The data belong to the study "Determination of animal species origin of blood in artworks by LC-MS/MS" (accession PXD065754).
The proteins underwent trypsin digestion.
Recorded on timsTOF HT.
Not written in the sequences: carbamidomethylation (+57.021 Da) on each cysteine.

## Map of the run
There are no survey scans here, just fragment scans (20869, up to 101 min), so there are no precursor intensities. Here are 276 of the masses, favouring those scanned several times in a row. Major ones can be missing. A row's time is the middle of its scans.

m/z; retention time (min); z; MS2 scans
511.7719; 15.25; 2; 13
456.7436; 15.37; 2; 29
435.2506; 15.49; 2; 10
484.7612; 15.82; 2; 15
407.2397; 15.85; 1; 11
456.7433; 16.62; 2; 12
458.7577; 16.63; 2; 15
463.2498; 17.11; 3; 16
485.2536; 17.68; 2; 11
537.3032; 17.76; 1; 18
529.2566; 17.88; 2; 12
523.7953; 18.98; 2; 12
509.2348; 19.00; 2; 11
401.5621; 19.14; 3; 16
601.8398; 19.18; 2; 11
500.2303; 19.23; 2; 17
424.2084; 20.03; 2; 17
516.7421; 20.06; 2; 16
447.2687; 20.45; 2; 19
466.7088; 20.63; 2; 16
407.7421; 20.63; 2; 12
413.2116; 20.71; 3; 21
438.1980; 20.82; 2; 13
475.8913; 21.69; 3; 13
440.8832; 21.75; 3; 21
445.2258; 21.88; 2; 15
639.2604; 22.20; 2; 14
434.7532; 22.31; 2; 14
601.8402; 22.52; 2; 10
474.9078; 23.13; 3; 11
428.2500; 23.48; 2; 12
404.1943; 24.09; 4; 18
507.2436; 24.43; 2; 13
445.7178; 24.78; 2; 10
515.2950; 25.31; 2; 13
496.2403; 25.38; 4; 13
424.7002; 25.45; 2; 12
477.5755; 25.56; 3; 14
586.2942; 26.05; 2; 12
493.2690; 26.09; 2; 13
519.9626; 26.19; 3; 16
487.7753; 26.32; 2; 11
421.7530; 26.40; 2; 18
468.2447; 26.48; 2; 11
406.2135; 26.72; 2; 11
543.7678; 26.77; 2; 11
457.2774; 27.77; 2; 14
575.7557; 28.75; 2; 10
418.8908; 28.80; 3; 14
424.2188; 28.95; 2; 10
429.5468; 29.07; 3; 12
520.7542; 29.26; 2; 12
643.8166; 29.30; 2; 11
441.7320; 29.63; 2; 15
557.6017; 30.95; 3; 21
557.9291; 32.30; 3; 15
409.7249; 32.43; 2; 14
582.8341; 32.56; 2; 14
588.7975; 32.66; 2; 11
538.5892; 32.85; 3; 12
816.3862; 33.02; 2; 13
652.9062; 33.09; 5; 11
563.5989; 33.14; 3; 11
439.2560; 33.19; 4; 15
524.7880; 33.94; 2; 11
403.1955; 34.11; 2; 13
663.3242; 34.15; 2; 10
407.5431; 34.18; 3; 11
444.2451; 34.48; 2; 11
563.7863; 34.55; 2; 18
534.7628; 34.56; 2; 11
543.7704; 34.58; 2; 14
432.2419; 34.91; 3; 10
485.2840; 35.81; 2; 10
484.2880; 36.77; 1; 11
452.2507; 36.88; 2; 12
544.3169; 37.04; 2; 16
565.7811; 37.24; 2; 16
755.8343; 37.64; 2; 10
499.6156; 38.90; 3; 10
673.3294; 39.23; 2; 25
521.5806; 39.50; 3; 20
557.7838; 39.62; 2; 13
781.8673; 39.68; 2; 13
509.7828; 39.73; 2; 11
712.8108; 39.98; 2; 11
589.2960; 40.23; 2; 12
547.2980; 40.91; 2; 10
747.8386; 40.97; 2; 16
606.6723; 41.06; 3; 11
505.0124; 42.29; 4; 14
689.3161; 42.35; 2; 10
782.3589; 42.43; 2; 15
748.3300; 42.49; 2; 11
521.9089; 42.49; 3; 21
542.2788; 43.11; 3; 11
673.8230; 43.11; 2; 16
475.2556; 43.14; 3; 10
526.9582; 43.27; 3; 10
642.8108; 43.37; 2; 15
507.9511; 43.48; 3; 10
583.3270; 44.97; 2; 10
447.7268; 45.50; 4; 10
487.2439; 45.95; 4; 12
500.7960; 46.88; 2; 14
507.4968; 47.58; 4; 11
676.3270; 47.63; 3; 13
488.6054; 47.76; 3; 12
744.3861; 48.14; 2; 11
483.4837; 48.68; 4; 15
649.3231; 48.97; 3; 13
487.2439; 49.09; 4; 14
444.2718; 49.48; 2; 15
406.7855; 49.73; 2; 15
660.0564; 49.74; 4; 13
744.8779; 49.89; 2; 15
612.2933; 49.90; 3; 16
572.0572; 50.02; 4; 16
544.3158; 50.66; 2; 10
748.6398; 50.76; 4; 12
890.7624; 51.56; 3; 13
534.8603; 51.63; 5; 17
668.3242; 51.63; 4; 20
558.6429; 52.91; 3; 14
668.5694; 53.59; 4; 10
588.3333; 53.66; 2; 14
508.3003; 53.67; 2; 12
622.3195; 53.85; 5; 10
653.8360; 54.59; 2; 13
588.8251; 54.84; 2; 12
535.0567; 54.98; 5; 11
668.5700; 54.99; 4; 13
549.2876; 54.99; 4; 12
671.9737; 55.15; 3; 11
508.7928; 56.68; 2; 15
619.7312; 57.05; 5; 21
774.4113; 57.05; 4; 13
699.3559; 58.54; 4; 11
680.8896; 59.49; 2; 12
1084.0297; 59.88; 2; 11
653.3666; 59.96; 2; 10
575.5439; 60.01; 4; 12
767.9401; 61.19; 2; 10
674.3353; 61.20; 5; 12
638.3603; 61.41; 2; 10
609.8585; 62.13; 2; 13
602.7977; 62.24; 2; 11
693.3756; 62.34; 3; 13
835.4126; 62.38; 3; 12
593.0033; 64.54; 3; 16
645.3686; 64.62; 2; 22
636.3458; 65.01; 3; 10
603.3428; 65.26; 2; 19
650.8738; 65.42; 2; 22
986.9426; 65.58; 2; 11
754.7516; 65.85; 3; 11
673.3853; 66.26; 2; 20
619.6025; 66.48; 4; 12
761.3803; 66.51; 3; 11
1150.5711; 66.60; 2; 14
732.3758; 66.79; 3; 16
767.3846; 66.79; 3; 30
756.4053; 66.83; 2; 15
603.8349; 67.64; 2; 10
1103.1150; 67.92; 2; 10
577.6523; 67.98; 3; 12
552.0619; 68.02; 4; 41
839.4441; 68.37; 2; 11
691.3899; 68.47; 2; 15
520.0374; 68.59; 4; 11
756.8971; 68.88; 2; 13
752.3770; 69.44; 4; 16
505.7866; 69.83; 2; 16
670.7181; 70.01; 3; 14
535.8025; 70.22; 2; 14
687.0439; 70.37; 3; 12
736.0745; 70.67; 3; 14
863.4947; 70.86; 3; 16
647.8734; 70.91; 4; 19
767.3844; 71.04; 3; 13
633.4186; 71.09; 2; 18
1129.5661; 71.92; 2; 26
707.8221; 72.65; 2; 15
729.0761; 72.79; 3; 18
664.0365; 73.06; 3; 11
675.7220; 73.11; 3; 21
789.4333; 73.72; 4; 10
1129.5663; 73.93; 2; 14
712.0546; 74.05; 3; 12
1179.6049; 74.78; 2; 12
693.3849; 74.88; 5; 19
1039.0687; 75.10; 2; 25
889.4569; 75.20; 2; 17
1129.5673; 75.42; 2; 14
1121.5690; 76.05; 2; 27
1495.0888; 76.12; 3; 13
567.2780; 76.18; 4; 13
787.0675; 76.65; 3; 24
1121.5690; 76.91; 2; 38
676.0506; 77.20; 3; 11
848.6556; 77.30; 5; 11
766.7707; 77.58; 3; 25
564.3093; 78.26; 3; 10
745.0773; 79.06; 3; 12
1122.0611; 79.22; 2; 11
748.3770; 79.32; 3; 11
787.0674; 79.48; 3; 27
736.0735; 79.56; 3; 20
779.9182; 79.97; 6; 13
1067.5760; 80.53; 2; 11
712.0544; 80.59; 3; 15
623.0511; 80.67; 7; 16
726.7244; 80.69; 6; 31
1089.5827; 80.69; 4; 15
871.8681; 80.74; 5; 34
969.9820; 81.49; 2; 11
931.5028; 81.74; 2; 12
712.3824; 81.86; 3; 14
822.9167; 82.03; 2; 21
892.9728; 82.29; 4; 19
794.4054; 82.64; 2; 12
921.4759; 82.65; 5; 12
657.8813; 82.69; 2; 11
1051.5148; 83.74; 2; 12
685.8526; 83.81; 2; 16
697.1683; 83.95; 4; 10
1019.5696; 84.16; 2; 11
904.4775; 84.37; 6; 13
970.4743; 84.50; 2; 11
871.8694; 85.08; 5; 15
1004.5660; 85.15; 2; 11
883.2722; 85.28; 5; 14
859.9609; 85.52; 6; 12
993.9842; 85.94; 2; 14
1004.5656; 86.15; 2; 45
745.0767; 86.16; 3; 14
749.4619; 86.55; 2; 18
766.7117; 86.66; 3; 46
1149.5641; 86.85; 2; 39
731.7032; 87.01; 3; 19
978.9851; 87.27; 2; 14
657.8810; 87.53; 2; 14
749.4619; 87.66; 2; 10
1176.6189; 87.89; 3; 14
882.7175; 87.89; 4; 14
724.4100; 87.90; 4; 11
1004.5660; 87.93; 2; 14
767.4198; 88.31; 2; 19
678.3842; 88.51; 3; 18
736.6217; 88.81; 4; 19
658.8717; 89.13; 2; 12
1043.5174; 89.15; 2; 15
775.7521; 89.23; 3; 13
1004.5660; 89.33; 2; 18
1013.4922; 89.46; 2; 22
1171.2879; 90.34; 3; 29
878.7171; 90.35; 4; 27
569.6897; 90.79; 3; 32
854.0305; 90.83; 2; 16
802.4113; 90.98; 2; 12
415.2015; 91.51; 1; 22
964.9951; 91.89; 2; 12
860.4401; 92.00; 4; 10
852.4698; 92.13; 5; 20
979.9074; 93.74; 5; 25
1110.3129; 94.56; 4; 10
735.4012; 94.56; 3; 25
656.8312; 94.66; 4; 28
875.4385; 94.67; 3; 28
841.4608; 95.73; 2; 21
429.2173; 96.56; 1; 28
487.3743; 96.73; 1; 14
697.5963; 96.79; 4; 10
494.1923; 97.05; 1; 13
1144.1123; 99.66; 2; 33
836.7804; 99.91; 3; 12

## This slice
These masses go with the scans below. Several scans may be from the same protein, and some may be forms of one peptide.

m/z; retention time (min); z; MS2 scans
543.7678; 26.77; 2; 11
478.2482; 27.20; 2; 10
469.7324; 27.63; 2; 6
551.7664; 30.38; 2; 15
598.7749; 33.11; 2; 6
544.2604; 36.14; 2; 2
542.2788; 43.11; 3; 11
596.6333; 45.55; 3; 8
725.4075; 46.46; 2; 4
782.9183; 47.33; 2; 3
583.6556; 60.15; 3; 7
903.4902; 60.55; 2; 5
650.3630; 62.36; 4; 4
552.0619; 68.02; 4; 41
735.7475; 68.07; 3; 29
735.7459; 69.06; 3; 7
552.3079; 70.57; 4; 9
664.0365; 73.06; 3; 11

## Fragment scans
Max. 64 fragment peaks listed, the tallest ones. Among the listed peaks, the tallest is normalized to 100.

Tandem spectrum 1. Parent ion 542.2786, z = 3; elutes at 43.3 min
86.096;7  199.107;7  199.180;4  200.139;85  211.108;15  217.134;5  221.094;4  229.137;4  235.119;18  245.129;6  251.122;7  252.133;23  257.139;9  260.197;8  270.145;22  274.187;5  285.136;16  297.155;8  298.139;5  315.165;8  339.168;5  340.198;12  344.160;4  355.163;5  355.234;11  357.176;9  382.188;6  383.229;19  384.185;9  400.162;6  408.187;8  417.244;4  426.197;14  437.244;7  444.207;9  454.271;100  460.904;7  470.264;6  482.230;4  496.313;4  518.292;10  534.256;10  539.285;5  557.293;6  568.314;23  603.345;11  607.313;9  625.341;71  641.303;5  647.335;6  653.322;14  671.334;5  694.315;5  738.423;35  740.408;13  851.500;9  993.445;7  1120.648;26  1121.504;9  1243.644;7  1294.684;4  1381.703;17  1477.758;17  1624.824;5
Shortlist:
1. FPHFDLQHGSAQIK (prob. 0.70)
2. none of these (prob. 0.30)
Annotated peaks: 86.096 immonium L/I, 217.134 a2, 245.129 b2, 260.197 y2, 382.188 b3, 460.904 y12^3, 603.345 y6, 740.408 y7, 1243.644 y11, 1477.758 y13, 1624.824 p

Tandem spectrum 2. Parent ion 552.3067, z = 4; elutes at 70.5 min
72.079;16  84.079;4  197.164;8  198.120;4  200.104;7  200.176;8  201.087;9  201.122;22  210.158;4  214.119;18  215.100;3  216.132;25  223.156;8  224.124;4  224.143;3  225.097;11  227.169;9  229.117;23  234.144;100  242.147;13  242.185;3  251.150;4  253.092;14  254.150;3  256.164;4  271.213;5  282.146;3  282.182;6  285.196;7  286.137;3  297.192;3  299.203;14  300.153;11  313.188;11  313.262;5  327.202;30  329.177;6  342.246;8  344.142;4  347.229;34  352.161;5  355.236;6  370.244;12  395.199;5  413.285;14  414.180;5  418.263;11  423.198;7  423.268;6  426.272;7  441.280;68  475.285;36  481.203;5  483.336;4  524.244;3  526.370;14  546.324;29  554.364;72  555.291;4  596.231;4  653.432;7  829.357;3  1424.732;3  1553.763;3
Shortlist:
1. KVAAALVEAVN(deam)HIDDIAGALSK (prob. 0.90)
Annotated peaks: 72.079 immonium V, 84.079 immonium K-NH3, 200.104 internal AGA, 200.176 a2, 201.087 internal EA, 201.122 y4-NH3^2, 210.158 b2-H2O, 214.119 internal AAA, 215.100 internal VN(deam), 216.132 y2-H2O, 223.156 internal HI-CO, 225.097 internal N(deam)H-CO, 229.117 internal VE, 234.144 y2, 242.147 internal VAA, 251.150 internal HI, 253.092 internal N(deam)H, 256.164 internal AAL, 271.213 a3, 282.146 internal VEA-H2O, 282.182 b3-NH3, 286.137 internal AVN(deam), 300.153 internal VEA, 313.188 internal VAAA, 327.202 internal AAAL, 342.246 a4, 344.142 internal IDD, 347.229 y3, 352.161 internal VN(deam)H, 355.236 internal AALV, 370.244 b4, 413.285 a5, 418.263 y4, 423.198 internal AVN(deam)H, 423.268 b5-H2O, 441.280 b5, 475.285 y5, 481.203 internal N(deam)HID, 526.370 a6, 546.324 y6, 554.364 b6, 653.432 b7, 1424.732 y14, 1553.763 y15

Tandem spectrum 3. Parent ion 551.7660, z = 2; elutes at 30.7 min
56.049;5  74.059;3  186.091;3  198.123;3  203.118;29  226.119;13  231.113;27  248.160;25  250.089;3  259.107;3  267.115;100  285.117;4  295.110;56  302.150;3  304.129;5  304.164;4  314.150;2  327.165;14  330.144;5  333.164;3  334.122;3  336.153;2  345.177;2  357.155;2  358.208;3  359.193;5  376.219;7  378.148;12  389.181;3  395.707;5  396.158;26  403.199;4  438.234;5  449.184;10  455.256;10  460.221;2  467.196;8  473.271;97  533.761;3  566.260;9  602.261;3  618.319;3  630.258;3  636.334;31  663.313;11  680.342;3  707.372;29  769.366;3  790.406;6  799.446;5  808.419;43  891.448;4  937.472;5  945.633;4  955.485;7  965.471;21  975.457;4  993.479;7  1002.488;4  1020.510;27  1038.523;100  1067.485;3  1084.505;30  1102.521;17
Shortlist:
1. M(ox)FTAYPQTK (prob. 0.99)
Annotated peaks: 74.059 immonium T, 198.123 internal PQ-CO, 226.119 internal PQ, 231.113 b2-CH4SO, 248.160 y2, 267.115 a2, 295.110 b2, 327.165 internal PQT, 336.153 internal TAY, 358.208 y3-H2O, 359.193 y3-NH3, 376.219 y3, 378.148 b3-H2O, 389.181 internal YPQ, 395.707 y7-H2O^2, 396.158 b3, 403.199 b4-CH4SO, 449.184 b4-H2O, 455.256 y4-H2O, 460.221 internal AYPQ, 467.196 b4, 473.271 y4, 566.260 b5-CH4SO, 602.261 a5, 618.319 y5-H2O, 630.258 b5, 636.334 y5, 663.313 b6-CH4SO, 707.372 y6, 790.406 y7-H2O, 808.419 y7, 937.472 y8-H2O, 955.485 y8, 1102.521 p

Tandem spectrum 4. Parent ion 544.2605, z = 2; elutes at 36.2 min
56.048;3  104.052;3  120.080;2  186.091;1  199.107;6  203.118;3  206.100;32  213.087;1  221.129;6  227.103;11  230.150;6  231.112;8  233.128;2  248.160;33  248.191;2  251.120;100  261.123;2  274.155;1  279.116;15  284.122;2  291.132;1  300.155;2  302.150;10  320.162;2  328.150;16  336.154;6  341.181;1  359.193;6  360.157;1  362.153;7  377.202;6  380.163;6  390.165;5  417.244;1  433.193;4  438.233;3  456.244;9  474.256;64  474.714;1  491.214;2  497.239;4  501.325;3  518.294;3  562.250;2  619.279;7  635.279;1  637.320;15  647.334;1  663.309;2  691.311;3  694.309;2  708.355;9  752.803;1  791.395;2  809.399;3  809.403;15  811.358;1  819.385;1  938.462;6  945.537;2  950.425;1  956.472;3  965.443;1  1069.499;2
Shortlist:
1. MFTAYPQ(deam)TK (prob. 0.99)
Annotated peaks: 104.052 immonium M, 120.080 immonium F, 199.107 internal PQ(deam)-CO, 227.103 internal PQ(deam), 230.150 y2-H2O, 233.128 internal YP-CO, 248.160 y2, 251.120 a2, 261.123 internal YP, 279.116 b2, 302.150 internal FTA-H2O, 320.162 internal FTA, 328.150 internal PQ(deam)T, 336.154 internal TAY, 359.193 y3-H2O, 362.153 b3-H2O, 377.202 y3, 380.163 b3, 390.165 internal YPQ(deam), 433.193 b4-H2O, 456.244 y4-H2O, 474.256 y4, 491.214 internal YPQ(deam)T, 637.320 y5, 708.355 y6, 791.395 y7-H2O, 809.403 y7, 938.462 y8-H2O, 956.472 y8

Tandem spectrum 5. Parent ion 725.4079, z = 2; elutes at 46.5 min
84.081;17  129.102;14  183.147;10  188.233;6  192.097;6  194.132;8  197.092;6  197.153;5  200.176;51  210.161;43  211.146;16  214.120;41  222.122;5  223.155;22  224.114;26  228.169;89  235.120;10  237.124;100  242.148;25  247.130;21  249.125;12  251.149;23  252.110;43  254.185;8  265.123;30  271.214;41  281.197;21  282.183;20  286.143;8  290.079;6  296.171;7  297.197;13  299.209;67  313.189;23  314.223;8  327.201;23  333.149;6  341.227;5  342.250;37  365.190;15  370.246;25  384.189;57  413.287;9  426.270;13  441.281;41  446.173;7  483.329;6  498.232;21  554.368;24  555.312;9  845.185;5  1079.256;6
Compared with scan 2, the neutral mass is about 756.40 Da lighter. The peaks in common include scan 2's b4, b5 and b6.
Shortlist:
1. KVAAALVEAVNHID (prob. 0.99)
Annotated peaks: 84.081 immonium K-NH3, 200.176 a2, 210.161 b2-H2O, 211.146 b2-NH3, 214.120 internal VN, 223.155 internal HI-CO, 224.114 internal NH-CO, 228.169 b2, 242.148 internal VAA, 247.130 y2, 251.149 internal HI, 252.110 internal NH, 271.214 a3, 281.197 b3-H2O, 282.183 b3-NH3, 299.209 b3, 313.189 internal VAAA, 327.201 internal AAAL, 342.250 a4, 370.246 b4, 384.189 y3, 413.287 a5, 441.281 b5, 498.232 y4, 554.368 b6

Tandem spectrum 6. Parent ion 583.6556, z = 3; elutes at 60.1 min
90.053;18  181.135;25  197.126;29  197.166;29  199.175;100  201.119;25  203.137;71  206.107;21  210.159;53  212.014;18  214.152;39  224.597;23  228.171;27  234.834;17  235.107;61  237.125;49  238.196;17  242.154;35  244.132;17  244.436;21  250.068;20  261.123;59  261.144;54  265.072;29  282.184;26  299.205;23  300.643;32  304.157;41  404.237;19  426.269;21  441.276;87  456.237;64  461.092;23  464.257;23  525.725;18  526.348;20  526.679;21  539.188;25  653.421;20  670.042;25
Shortlist: not identified

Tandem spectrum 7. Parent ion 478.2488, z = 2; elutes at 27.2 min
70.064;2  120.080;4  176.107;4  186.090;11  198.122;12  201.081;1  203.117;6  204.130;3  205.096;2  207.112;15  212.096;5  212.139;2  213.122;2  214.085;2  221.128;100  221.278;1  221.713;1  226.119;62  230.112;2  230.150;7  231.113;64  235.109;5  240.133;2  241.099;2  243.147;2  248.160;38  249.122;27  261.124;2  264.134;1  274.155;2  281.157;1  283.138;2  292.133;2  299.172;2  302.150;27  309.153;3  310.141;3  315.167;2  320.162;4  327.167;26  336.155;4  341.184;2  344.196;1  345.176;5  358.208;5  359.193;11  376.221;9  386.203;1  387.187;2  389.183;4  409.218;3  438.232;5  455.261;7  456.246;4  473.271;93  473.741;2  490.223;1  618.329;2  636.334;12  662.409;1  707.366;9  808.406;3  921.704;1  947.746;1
Against scan 3, this peptide measures about 147.03 Da lighter. Shared peaks include that scan's y2, y3, y4, y5, y6 and y7. Shifted by that mass: that scan's b3 to 249.122 (b2 here), b4 to 320.162 (b3 here).
Shortlist:
1. FTAYPQTK (prob. 0.99)
Annotated peaks: 70.064 immonium P, 120.080 immonium F, 198.122 internal PQ-CO, 207.112 internal AY-CO, 221.128 a2, 226.119 internal PQ, 230.112 internal QT, 230.150 y2-H2O, 231.113 b2-H2O, 235.109 internal AY, 248.160 y2, 249.122 b2, 261.124 internal YP, 302.150 b3-H2O, 309.153 internal PQT-H2O, 320.162 b3, 327.167 internal PQT, 336.155 internal TAY, 358.208 y3-H2O, 359.193 y3-NH3, 376.221 y3, 389.183 internal YPQ, 455.261 y4-H2O, 456.246 y4-NH3, 473.271 y4, 618.329 y5-H2O, 636.334 y5, 707.366 y6, 808.406 y7

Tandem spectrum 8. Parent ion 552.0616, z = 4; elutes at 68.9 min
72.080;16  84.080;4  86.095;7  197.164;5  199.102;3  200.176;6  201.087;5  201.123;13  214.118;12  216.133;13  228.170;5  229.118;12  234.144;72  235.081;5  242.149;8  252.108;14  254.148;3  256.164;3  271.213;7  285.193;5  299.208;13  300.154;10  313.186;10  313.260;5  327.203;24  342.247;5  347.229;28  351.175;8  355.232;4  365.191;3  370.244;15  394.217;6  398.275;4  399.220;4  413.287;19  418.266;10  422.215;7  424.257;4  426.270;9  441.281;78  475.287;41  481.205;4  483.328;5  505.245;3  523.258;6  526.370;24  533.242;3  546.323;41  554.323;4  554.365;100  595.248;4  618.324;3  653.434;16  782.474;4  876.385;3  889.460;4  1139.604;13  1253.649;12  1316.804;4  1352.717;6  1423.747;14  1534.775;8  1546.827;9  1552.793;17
Relative to scan 2, this peptide measures about 0.98 Da lighter. Shared peaks include that scan's b5, b6, b7, y2, y3, y4, y5 and y6. Shifted by that mass: scan 2's y14 to 1423.747, y15 to 1552.793.
Shortlist:
1. KVAAALVEAVNHIDDIAGALSK (prob. 0.99)
Annotated peaks: 72.080 immonium V, 84.080 immonium K-NH3, 86.095 immonium L/I, 200.176 a2, 201.087 internal EA, 201.123 y4-NH3^2, 214.118 internal VN, 216.133 y2-H2O, 228.170 b2, 229.118 internal VE, 234.144 y2, 242.149 internal VAA, 252.108 internal NH, 256.164 internal AAL, 271.213 a3, 299.208 b3, 300.154 internal VEA, 313.186 internal VAAA, 327.203 internal AAAL, 342.247 a4, 347.229 y3, 351.175 internal VNH, 355.232 internal AALV, 365.191 internal NHI, 370.244 b4, 399.220 internal VEAV, 413.287 a5, 418.266 y4, 422.215 internal AVNH, 424.257 b5-NH3, 441.281 b5, 475.287 y5, 481.205 internal HIDD, 526.370 a6, 546.323 y6, 554.365 b6, 618.324 y12-H2O^2, 653.434 b7, 782.474 b8, 889.460 y9, 1139.604 y11, 1253.649 y12, 1352.717 y13, 1423.747 y14, 1534.775 y15-H2O, 1546.827 b15, 1552.793 y15

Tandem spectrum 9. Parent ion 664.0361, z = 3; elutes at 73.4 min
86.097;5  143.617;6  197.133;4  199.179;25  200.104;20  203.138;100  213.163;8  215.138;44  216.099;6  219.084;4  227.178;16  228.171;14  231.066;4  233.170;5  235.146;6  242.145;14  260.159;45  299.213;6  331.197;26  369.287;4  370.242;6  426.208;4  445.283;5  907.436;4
Against scan 8, this peptide measures about 215.13 Da lighter. Recurring here: that scan's b2 and b4. Shifted by that mass: that scan's y4 to 203.138 (y2 here), y5 to 260.159 (y3 here), y6 to 331.197 (y4 here).
Shortlist:
1. KVAAALVEAVNHIDDIAGAL (prob. 0.90)
Annotated peaks: 86.097 immonium L/I, 200.104 internal AGA, 203.138 y2, 228.171 b2, 260.159 y3, 331.197 y4, 370.242 b4

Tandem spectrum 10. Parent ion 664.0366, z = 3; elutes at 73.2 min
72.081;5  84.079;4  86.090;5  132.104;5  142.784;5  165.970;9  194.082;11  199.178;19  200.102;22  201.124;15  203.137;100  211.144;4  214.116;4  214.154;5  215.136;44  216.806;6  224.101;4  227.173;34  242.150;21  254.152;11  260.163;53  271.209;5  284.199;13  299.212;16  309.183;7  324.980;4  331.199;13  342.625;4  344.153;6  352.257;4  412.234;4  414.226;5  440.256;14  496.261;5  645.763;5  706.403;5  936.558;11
Same precursor as scan 9 and at about the same time. The peaks in common include that scan's y2, y3 and y4.
Shortlist:
1. KVAAALVEAVNHIDDIAGAL (prob. 0.50)
2. none of these (prob. 0.50)
Annotated peaks: 72.081 immonium V, 132.104 y1, 203.137 y2, 211.144 b2-NH3, 242.150 y3-H2O, 260.163 y3, 271.209 a3, 284.199 internal ALV, 299.212 b3, 331.199 y4

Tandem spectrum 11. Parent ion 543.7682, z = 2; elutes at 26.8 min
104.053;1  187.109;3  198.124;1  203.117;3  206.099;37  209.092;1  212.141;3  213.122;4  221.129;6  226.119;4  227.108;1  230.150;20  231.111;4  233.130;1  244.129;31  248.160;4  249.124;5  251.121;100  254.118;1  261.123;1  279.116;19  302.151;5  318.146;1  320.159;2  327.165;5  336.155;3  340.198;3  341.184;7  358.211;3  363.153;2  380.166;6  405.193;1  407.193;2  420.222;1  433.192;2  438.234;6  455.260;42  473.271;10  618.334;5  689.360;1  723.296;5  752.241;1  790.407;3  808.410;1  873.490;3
Compared with scan 4, this peptide measures about 0.98 Da lighter. The peaks in common include scan 4's b2, b3 and y2. Shifted by that mass: that scan's y4 to 473.271, y7 to 808.410.
Shortlist:
1. MFTAYPQTK (prob. 0.95)
Annotated peaks: 104.053 immonium M, 198.124 internal PQ-CO, 221.129 internal FT-CO, 226.119 internal PQ, 230.150 y2-H2O, 231.111 internal FT-H2O, 233.130 internal YP-CO, 248.160 y2, 249.124 internal FT, 251.121 a2, 261.123 internal YP, 279.116 b2, 302.151 internal FTA-H2O, 318.146 internal TAY-H2O, 320.159 internal FTA, 327.165 internal PQT, 336.155 internal TAY, 358.211 y3-H2O, 380.166 b3, 433.192 b4-H2O, 455.260 y4-H2O, 473.271 y4, 689.360 y6-H2O, 790.407 y7-H2O, 808.410 y7

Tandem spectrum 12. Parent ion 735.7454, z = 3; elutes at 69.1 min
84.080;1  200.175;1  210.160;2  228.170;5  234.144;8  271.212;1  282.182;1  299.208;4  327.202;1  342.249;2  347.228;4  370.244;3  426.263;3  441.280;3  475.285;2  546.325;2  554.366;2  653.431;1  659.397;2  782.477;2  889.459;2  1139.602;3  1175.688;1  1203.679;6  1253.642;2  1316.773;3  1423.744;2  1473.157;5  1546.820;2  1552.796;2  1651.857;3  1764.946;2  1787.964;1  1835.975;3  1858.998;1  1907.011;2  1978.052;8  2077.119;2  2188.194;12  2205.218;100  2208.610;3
The same neutral mass as scan 8, in a different charge state and at about the same time. The peaks in common include scan 8's y3, y5, y6, y9, y11, y12, y14 and y15.
Shortlist:
1. KVAAALVEAVNHIDDIAGALSK (prob. 0.99)
Annotated peaks: 84.080 immonium K-NH3, 200.175 a2, 210.160 b2-H2O, 228.170 b2, 234.144 y2, 271.212 a3, 282.182 b3-NH3, 299.208 b3, 327.202 internal AAAL, 342.249 a4, 347.228 y3, 370.244 b4, 441.280 b5, 475.285 y5, 546.325 y6, 554.366 b6, 653.431 b7, 659.397 y7, 782.477 b8, 889.459 y9, 1139.602 y11, 1175.688 a12, 1203.679 b12, 1253.642 y12, 1316.773 b13, 1423.744 y14, 1546.820 b15, 1552.796 y15, 1651.857 y16, 1764.946 y17, 1787.964 b18, 1835.975 y18, 1858.998 b19, 1907.011 y19, 1978.052 y20, 2077.119 y21, 2205.218 p

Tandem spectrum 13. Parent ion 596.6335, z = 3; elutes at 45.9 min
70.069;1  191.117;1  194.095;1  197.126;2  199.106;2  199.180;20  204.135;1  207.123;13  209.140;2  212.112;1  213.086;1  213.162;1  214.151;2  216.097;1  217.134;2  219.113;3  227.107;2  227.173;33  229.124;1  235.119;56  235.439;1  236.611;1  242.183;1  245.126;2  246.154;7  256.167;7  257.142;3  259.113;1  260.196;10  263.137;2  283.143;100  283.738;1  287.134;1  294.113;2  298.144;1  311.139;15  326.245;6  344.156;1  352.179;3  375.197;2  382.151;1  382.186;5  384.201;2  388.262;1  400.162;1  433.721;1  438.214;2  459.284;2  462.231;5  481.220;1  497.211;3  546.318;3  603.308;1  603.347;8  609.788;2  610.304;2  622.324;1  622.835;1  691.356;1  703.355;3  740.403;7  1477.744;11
Shortlist:
1. YFPHFDLQHGSAQIK (prob. 0.99)
Annotated peaks: 207.123 internal PH-CO, 216.097 internal GSA, 217.134 internal FP-CO, 235.119 internal PH, 242.183 y2-H2O, 245.126 internal FP, 260.196 y2, 283.143 a2, 287.134 internal SAQ, 311.139 b2, 344.156 internal GSAQ, 382.186 internal FPH, 388.262 y3, 400.162 internal HFD, 459.284 y4, 497.211 internal PHFD, 546.318 y5, 603.347 y6, 622.324 y11^2, 740.403 y7, 1477.744 y13

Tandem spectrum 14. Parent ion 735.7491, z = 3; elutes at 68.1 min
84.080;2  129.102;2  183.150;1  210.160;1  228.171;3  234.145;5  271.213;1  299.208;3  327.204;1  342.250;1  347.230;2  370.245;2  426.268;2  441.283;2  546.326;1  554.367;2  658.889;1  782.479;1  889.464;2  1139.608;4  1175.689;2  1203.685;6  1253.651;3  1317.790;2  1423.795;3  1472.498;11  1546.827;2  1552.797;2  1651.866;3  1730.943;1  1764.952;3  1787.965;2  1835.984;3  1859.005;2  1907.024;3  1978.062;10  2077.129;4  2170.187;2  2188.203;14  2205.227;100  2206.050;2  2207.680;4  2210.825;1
Same neutral mass as scan 8, at another charge. The peaks in common include that scan's b15, y2, y3, y6, y9, y11, y12 and y15.
Shortlist:
1. KVAAALVEAVNHIDDIAGALSK (prob. 0.99)
Annotated peaks: 84.080 immonium K-NH3, 129.102 y1-H2O, 210.160 b2-H2O, 228.171 b2, 234.145 y2, 271.213 a3, 299.208 b3, 327.204 internal AAAL, 342.250 a4, 347.230 y3, 370.245 b4, 441.283 b5, 546.326 y6, 554.367 b6, 658.889 b13^2, 782.479 b8, 889.464 y9, 1139.608 y11, 1175.689 a12, 1203.685 b12, 1253.651 y12, 1546.827 b15, 1552.797 y15, 1651.866 y16, 1730.943 b17, 1764.952 y17, 1787.965 b18, 1835.984 y18, 1859.005 b19, 1907.024 y19, 1978.062 y20, 2077.129 y21, 2205.227 p

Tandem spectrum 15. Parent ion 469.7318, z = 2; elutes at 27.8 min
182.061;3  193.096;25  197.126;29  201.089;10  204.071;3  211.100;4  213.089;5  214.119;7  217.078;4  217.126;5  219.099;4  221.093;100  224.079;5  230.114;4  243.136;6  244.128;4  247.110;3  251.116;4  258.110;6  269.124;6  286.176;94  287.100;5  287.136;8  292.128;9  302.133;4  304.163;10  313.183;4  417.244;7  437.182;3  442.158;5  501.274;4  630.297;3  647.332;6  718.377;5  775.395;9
Shortlist:
1. YGAETLER (prob. 0.98)
Annotated peaks: 193.096 a2, 201.089 internal AE, 221.093 b2, 243.136 internal LE, 258.110 internal GAE, 287.136 y2-NH3, 292.128 b3, 302.133 internal AET, 304.163 y2, 417.244 y3, 501.274 y4-NH3, 630.297 y5-NH3, 647.332 y5, 718.377 y6, 775.395 y7

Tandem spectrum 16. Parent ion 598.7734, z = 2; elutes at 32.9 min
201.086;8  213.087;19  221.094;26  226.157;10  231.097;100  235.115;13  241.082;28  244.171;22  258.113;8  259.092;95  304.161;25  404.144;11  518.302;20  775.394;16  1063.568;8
Shortlist:
1. EEYGAETLER (prob. 0.85)
2. none of these (prob. 0.15)
Annotated peaks: 201.086 internal AE, 221.094 internal YG, 231.097 a2, 241.082 b2-H2O, 259.092 b2, 304.161 y2, 404.144 b3-H2O, 518.302 y4, 775.394 y7

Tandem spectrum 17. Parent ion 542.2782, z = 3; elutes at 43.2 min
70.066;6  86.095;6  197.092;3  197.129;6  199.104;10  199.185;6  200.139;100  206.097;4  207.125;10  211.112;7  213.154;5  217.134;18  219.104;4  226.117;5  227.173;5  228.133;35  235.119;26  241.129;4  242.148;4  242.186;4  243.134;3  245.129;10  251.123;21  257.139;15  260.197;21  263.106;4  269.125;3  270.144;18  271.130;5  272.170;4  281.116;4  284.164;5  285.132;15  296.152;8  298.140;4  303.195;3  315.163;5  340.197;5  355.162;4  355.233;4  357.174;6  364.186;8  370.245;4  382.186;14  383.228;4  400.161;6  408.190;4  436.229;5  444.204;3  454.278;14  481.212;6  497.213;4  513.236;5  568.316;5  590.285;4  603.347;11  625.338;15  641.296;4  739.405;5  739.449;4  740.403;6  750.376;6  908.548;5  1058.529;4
Compared with scan 13, the neutral mass is about 163.07 Da lighter. The peaks in common include that scan's y2, y6 and y7.
Shortlist:
1. FPHFDLQHGSAQIK (prob. 0.65)
2. none of these (prob. 0.35)
Annotated peaks: 70.066 immonium P, 86.095 immonium L/I, 217.134 a2, 242.186 y2-H2O, 245.129 b2, 260.197 y2, 370.245 y3-H2O, 382.186 b3, 603.347 y6, 740.403 y7

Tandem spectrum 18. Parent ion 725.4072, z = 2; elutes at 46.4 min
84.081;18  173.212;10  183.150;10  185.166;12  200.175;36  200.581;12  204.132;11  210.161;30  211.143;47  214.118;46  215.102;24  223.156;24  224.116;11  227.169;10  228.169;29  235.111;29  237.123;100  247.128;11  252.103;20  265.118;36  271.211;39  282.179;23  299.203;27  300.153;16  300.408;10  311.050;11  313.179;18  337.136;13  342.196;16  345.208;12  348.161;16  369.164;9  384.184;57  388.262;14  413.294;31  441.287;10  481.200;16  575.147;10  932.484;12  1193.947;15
Shortlist:
1. KVAAALVEAVNHID (prob. 0.35)
2. none of these (prob. 0.65)
Annotated peaks: 84.081 immonium K-NH3, 200.175 a2, 210.161 b2-H2O, 211.143 b2-NH3, 214.118 internal AAA, 228.169 b2, 247.128 y2, 271.211 a3, 282.179 b3-NH3, 299.203 b3, 300.153 internal VEA, 384.184 y3, 441.287 b5, 481.200 y4-NH3

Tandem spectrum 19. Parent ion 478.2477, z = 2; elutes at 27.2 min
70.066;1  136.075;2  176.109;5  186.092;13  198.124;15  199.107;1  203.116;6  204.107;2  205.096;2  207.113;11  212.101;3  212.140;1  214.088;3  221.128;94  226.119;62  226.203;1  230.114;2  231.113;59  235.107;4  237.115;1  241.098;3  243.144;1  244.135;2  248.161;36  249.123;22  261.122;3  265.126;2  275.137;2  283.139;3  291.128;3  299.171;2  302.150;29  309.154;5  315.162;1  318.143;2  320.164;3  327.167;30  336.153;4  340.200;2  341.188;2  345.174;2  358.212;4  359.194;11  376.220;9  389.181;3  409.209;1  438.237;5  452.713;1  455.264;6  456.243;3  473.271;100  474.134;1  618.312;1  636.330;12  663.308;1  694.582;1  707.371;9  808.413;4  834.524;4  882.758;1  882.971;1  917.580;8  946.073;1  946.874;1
Same precursor as scan 7 and at about the same time. Shared peaks include scan 7's b2, b3, y2, y3, y4, y5, y6 and y7.
Shortlist:
1. FTAYPQTK (prob. 0.99)
Annotated peaks: 70.066 immonium P, 136.075 immonium Y, 198.124 internal PQ-CO, 207.113 internal AY-CO, 212.101 internal QT-H2O, 221.128 a2, 226.119 internal PQ, 230.114 internal QT, 231.113 b2-H2O, 235.107 internal AY, 248.161 y2, 249.123 b2, 261.122 internal YP, 302.150 b3-H2O, 309.154 internal PQT-H2O, 318.143 internal TAY-H2O, 320.164 b3, 327.167 internal PQT, 336.153 internal TAY, 358.212 y3-H2O, 359.194 y3-NH3, 376.220 y3, 389.181 internal YPQ, 455.264 y4-H2O, 456.243 y4-NH3, 473.271 y4, 636.330 y5, 707.371 y6, 808.413 y7

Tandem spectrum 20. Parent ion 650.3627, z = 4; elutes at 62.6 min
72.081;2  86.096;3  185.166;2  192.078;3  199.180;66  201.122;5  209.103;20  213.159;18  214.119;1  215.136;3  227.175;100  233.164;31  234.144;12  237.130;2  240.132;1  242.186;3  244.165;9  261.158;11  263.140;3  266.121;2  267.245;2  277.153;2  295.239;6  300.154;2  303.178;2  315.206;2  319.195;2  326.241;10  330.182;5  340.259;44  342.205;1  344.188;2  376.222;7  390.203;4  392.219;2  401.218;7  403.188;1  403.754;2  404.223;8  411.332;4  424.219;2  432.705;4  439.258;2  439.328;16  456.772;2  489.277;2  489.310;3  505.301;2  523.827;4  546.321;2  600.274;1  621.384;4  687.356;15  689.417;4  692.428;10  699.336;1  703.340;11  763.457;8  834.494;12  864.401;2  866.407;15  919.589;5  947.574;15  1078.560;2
Relative to scan 14, this peptide measures about 393.20 Da heavier. The peaks in common include scan 14's y2 and y6. Moved by the same mass: scan 14's b4 to 763.457 (b8 here), b5 to 834.494 (b9 here), b6 to 947.574 (b10 here).
Shortlist:
1. AHGKKVAAALVEAVNHIDDIAGALSK (prob. 0.90)
Annotated peaks: 72.081 immonium V, 86.096 immonium L/I, 201.122 y4-NH3^2, 209.103 b2, 234.144 y2, 266.121 b3, 523.827 b11^2, 546.321 y6, 621.384 b6, 692.428 b7, 763.457 b8, 834.494 b9, 947.574 b10

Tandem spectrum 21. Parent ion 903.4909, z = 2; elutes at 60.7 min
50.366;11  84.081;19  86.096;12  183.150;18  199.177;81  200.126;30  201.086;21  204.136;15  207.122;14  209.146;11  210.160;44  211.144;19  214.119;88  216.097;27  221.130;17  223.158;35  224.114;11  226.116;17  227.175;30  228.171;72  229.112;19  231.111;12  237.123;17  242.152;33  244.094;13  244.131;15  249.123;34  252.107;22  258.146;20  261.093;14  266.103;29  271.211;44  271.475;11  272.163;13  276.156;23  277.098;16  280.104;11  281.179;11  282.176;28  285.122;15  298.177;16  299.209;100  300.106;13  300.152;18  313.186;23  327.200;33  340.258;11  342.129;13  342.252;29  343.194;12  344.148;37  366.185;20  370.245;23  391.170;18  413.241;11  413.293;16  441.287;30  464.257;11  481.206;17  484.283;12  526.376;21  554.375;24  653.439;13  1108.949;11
Shortlist: no reliable match

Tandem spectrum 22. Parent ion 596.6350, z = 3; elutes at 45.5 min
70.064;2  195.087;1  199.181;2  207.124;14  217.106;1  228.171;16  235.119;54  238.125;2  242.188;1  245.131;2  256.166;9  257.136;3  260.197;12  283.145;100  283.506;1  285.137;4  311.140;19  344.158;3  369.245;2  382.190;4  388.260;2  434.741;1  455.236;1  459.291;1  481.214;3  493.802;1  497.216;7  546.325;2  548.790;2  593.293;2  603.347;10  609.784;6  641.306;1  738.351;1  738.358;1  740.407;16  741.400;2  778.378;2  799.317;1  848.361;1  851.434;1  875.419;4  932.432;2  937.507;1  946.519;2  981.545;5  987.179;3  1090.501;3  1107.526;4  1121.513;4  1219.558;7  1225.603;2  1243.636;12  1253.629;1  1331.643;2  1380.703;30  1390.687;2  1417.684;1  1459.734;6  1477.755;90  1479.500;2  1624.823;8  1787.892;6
The same precursor as scan 13 and at about the same time. Recurring here: scan 13's b2, y2, y3, y4, y5, y6, y7 and y13.
Shortlist:
1. YFPHFDLQHGSAQIK (prob. 0.99)
Annotated peaks: 70.064 immonium P, 195.087 internal HG, 207.124 internal PH-CO, 235.119 internal PH, 242.188 y2-H2O, 260.197 y2, 283.145 a2, 285.137 internal HF, 311.140 b2, 344.158 internal GSAQ, 382.190 internal FPH, 388.260 y3, 434.741 y8^2, 459.291 y4, 497.216 internal PHFD, 546.325 y5, 548.790 y10^2, 603.347 y6, 738.358 internal PHFDLQ, 740.407 y7, 851.434 y8-NH3, 981.545 y9, 1243.636 y11, 1380.703 y12, 1459.734 y13-H2O, 1477.755 y13, 1624.823 y14, 1787.892 p

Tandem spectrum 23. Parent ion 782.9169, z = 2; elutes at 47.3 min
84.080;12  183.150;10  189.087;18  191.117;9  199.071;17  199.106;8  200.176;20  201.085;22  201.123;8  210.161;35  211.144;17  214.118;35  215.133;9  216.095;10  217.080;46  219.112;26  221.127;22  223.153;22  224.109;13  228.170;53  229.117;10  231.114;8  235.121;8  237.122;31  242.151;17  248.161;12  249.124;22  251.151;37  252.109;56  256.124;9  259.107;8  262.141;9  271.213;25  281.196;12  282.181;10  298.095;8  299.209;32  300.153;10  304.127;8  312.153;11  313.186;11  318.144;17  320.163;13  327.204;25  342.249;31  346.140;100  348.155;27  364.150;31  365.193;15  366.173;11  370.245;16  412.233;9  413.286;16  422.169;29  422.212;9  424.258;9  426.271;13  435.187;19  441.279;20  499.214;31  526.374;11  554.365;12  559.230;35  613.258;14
Relative to scan 5, the neutral mass is about 115.02 Da heavier. The peaks in common include that scan's b2, b3, b4, b5 and b6. Moved by the same mass: that scan's y3 to 499.214 (y4 here), y4 to 613.258 (y5 here).
Shortlist:
1. KVAAALVEAVNHIDD (prob. 0.99)
Annotated peaks: 84.080 immonium K-NH3, 200.176 a2, 210.161 b2-H2O, 211.144 b2-NH3, 214.118 internal AAA, 228.170 b2, 242.151 internal VAA, 271.213 a3, 281.196 b3-H2O, 282.181 b3-NH3, 299.209 b3, 300.153 internal VEA, 313.186 internal VAAA, 327.204 internal AAAL, 342.249 a4, 365.193 internal NHI, 370.245 b4, 413.286 a5, 422.212 internal AVNH, 424.258 b5-NH3, 441.279 b5, 499.214 y4, 526.374 a6, 554.365 b6, 613.258 y5

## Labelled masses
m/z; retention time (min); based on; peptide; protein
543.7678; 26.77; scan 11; MFTAYPQTK; HBA2 (or a close relative)
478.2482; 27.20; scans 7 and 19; FTAYPQTK; HBA2 (or a close relative)
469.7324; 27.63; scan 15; YGAETLER; HBA2 (or a close relative)
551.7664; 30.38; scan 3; M(ox)FTAYPQTK; HBA2 (or a close relative)
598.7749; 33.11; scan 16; EEYGAETLER; HBA2 (or a close relative)
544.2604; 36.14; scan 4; MFTAYPQ(deam)TK; HBA2 (or a close relative)
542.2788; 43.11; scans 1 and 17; FPHFDLQHGSAQIK (uncertain); HBA2 (or a close relative), if the peptide is right
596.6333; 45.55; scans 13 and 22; YFPHFDLQHGSAQIK; HBA2 (or a close relative)
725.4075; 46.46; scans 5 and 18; KVAAALVEAVNHID; HBA2 (or a close relative)
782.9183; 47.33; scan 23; KVAAALVEAVNHIDD; HBA2 (or a close relative)
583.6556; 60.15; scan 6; no label; -
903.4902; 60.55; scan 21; no label; -
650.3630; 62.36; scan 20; AHGKKVAAALVEAVNHIDDIAGALSK; HBA2 (or a close relative)
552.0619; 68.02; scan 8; KVAAALVEAVNHIDDIAGALSK; HBA2 (or a close relative)
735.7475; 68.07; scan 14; KVAAALVEAVNHIDDIAGALSK; HBA2 (or a close relative)
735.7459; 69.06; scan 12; KVAAALVEAVNHIDDIAGALSK; HBA2 (or a close relative)
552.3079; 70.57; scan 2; KVAAALVEAVN(deam)HIDDIAGALSK; HBA2 (or a close relative)
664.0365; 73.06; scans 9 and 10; KVAAALVEAVNHIDDIAGAL; HBA2 (or a close relative)

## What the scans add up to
- Scans 2, 3, 4, 5, 7, 8, 9, 11, 12, 13, 14, 15, 16, 19, 20, 22 and 23: 10 peptides of Hemoglobin subunit alpha-A (HBA2, C7EJZ1). These scans cover residues 23-41 and 43-83 of its 142 residues. Scans 1, 10, 17 and 18 may belong here too.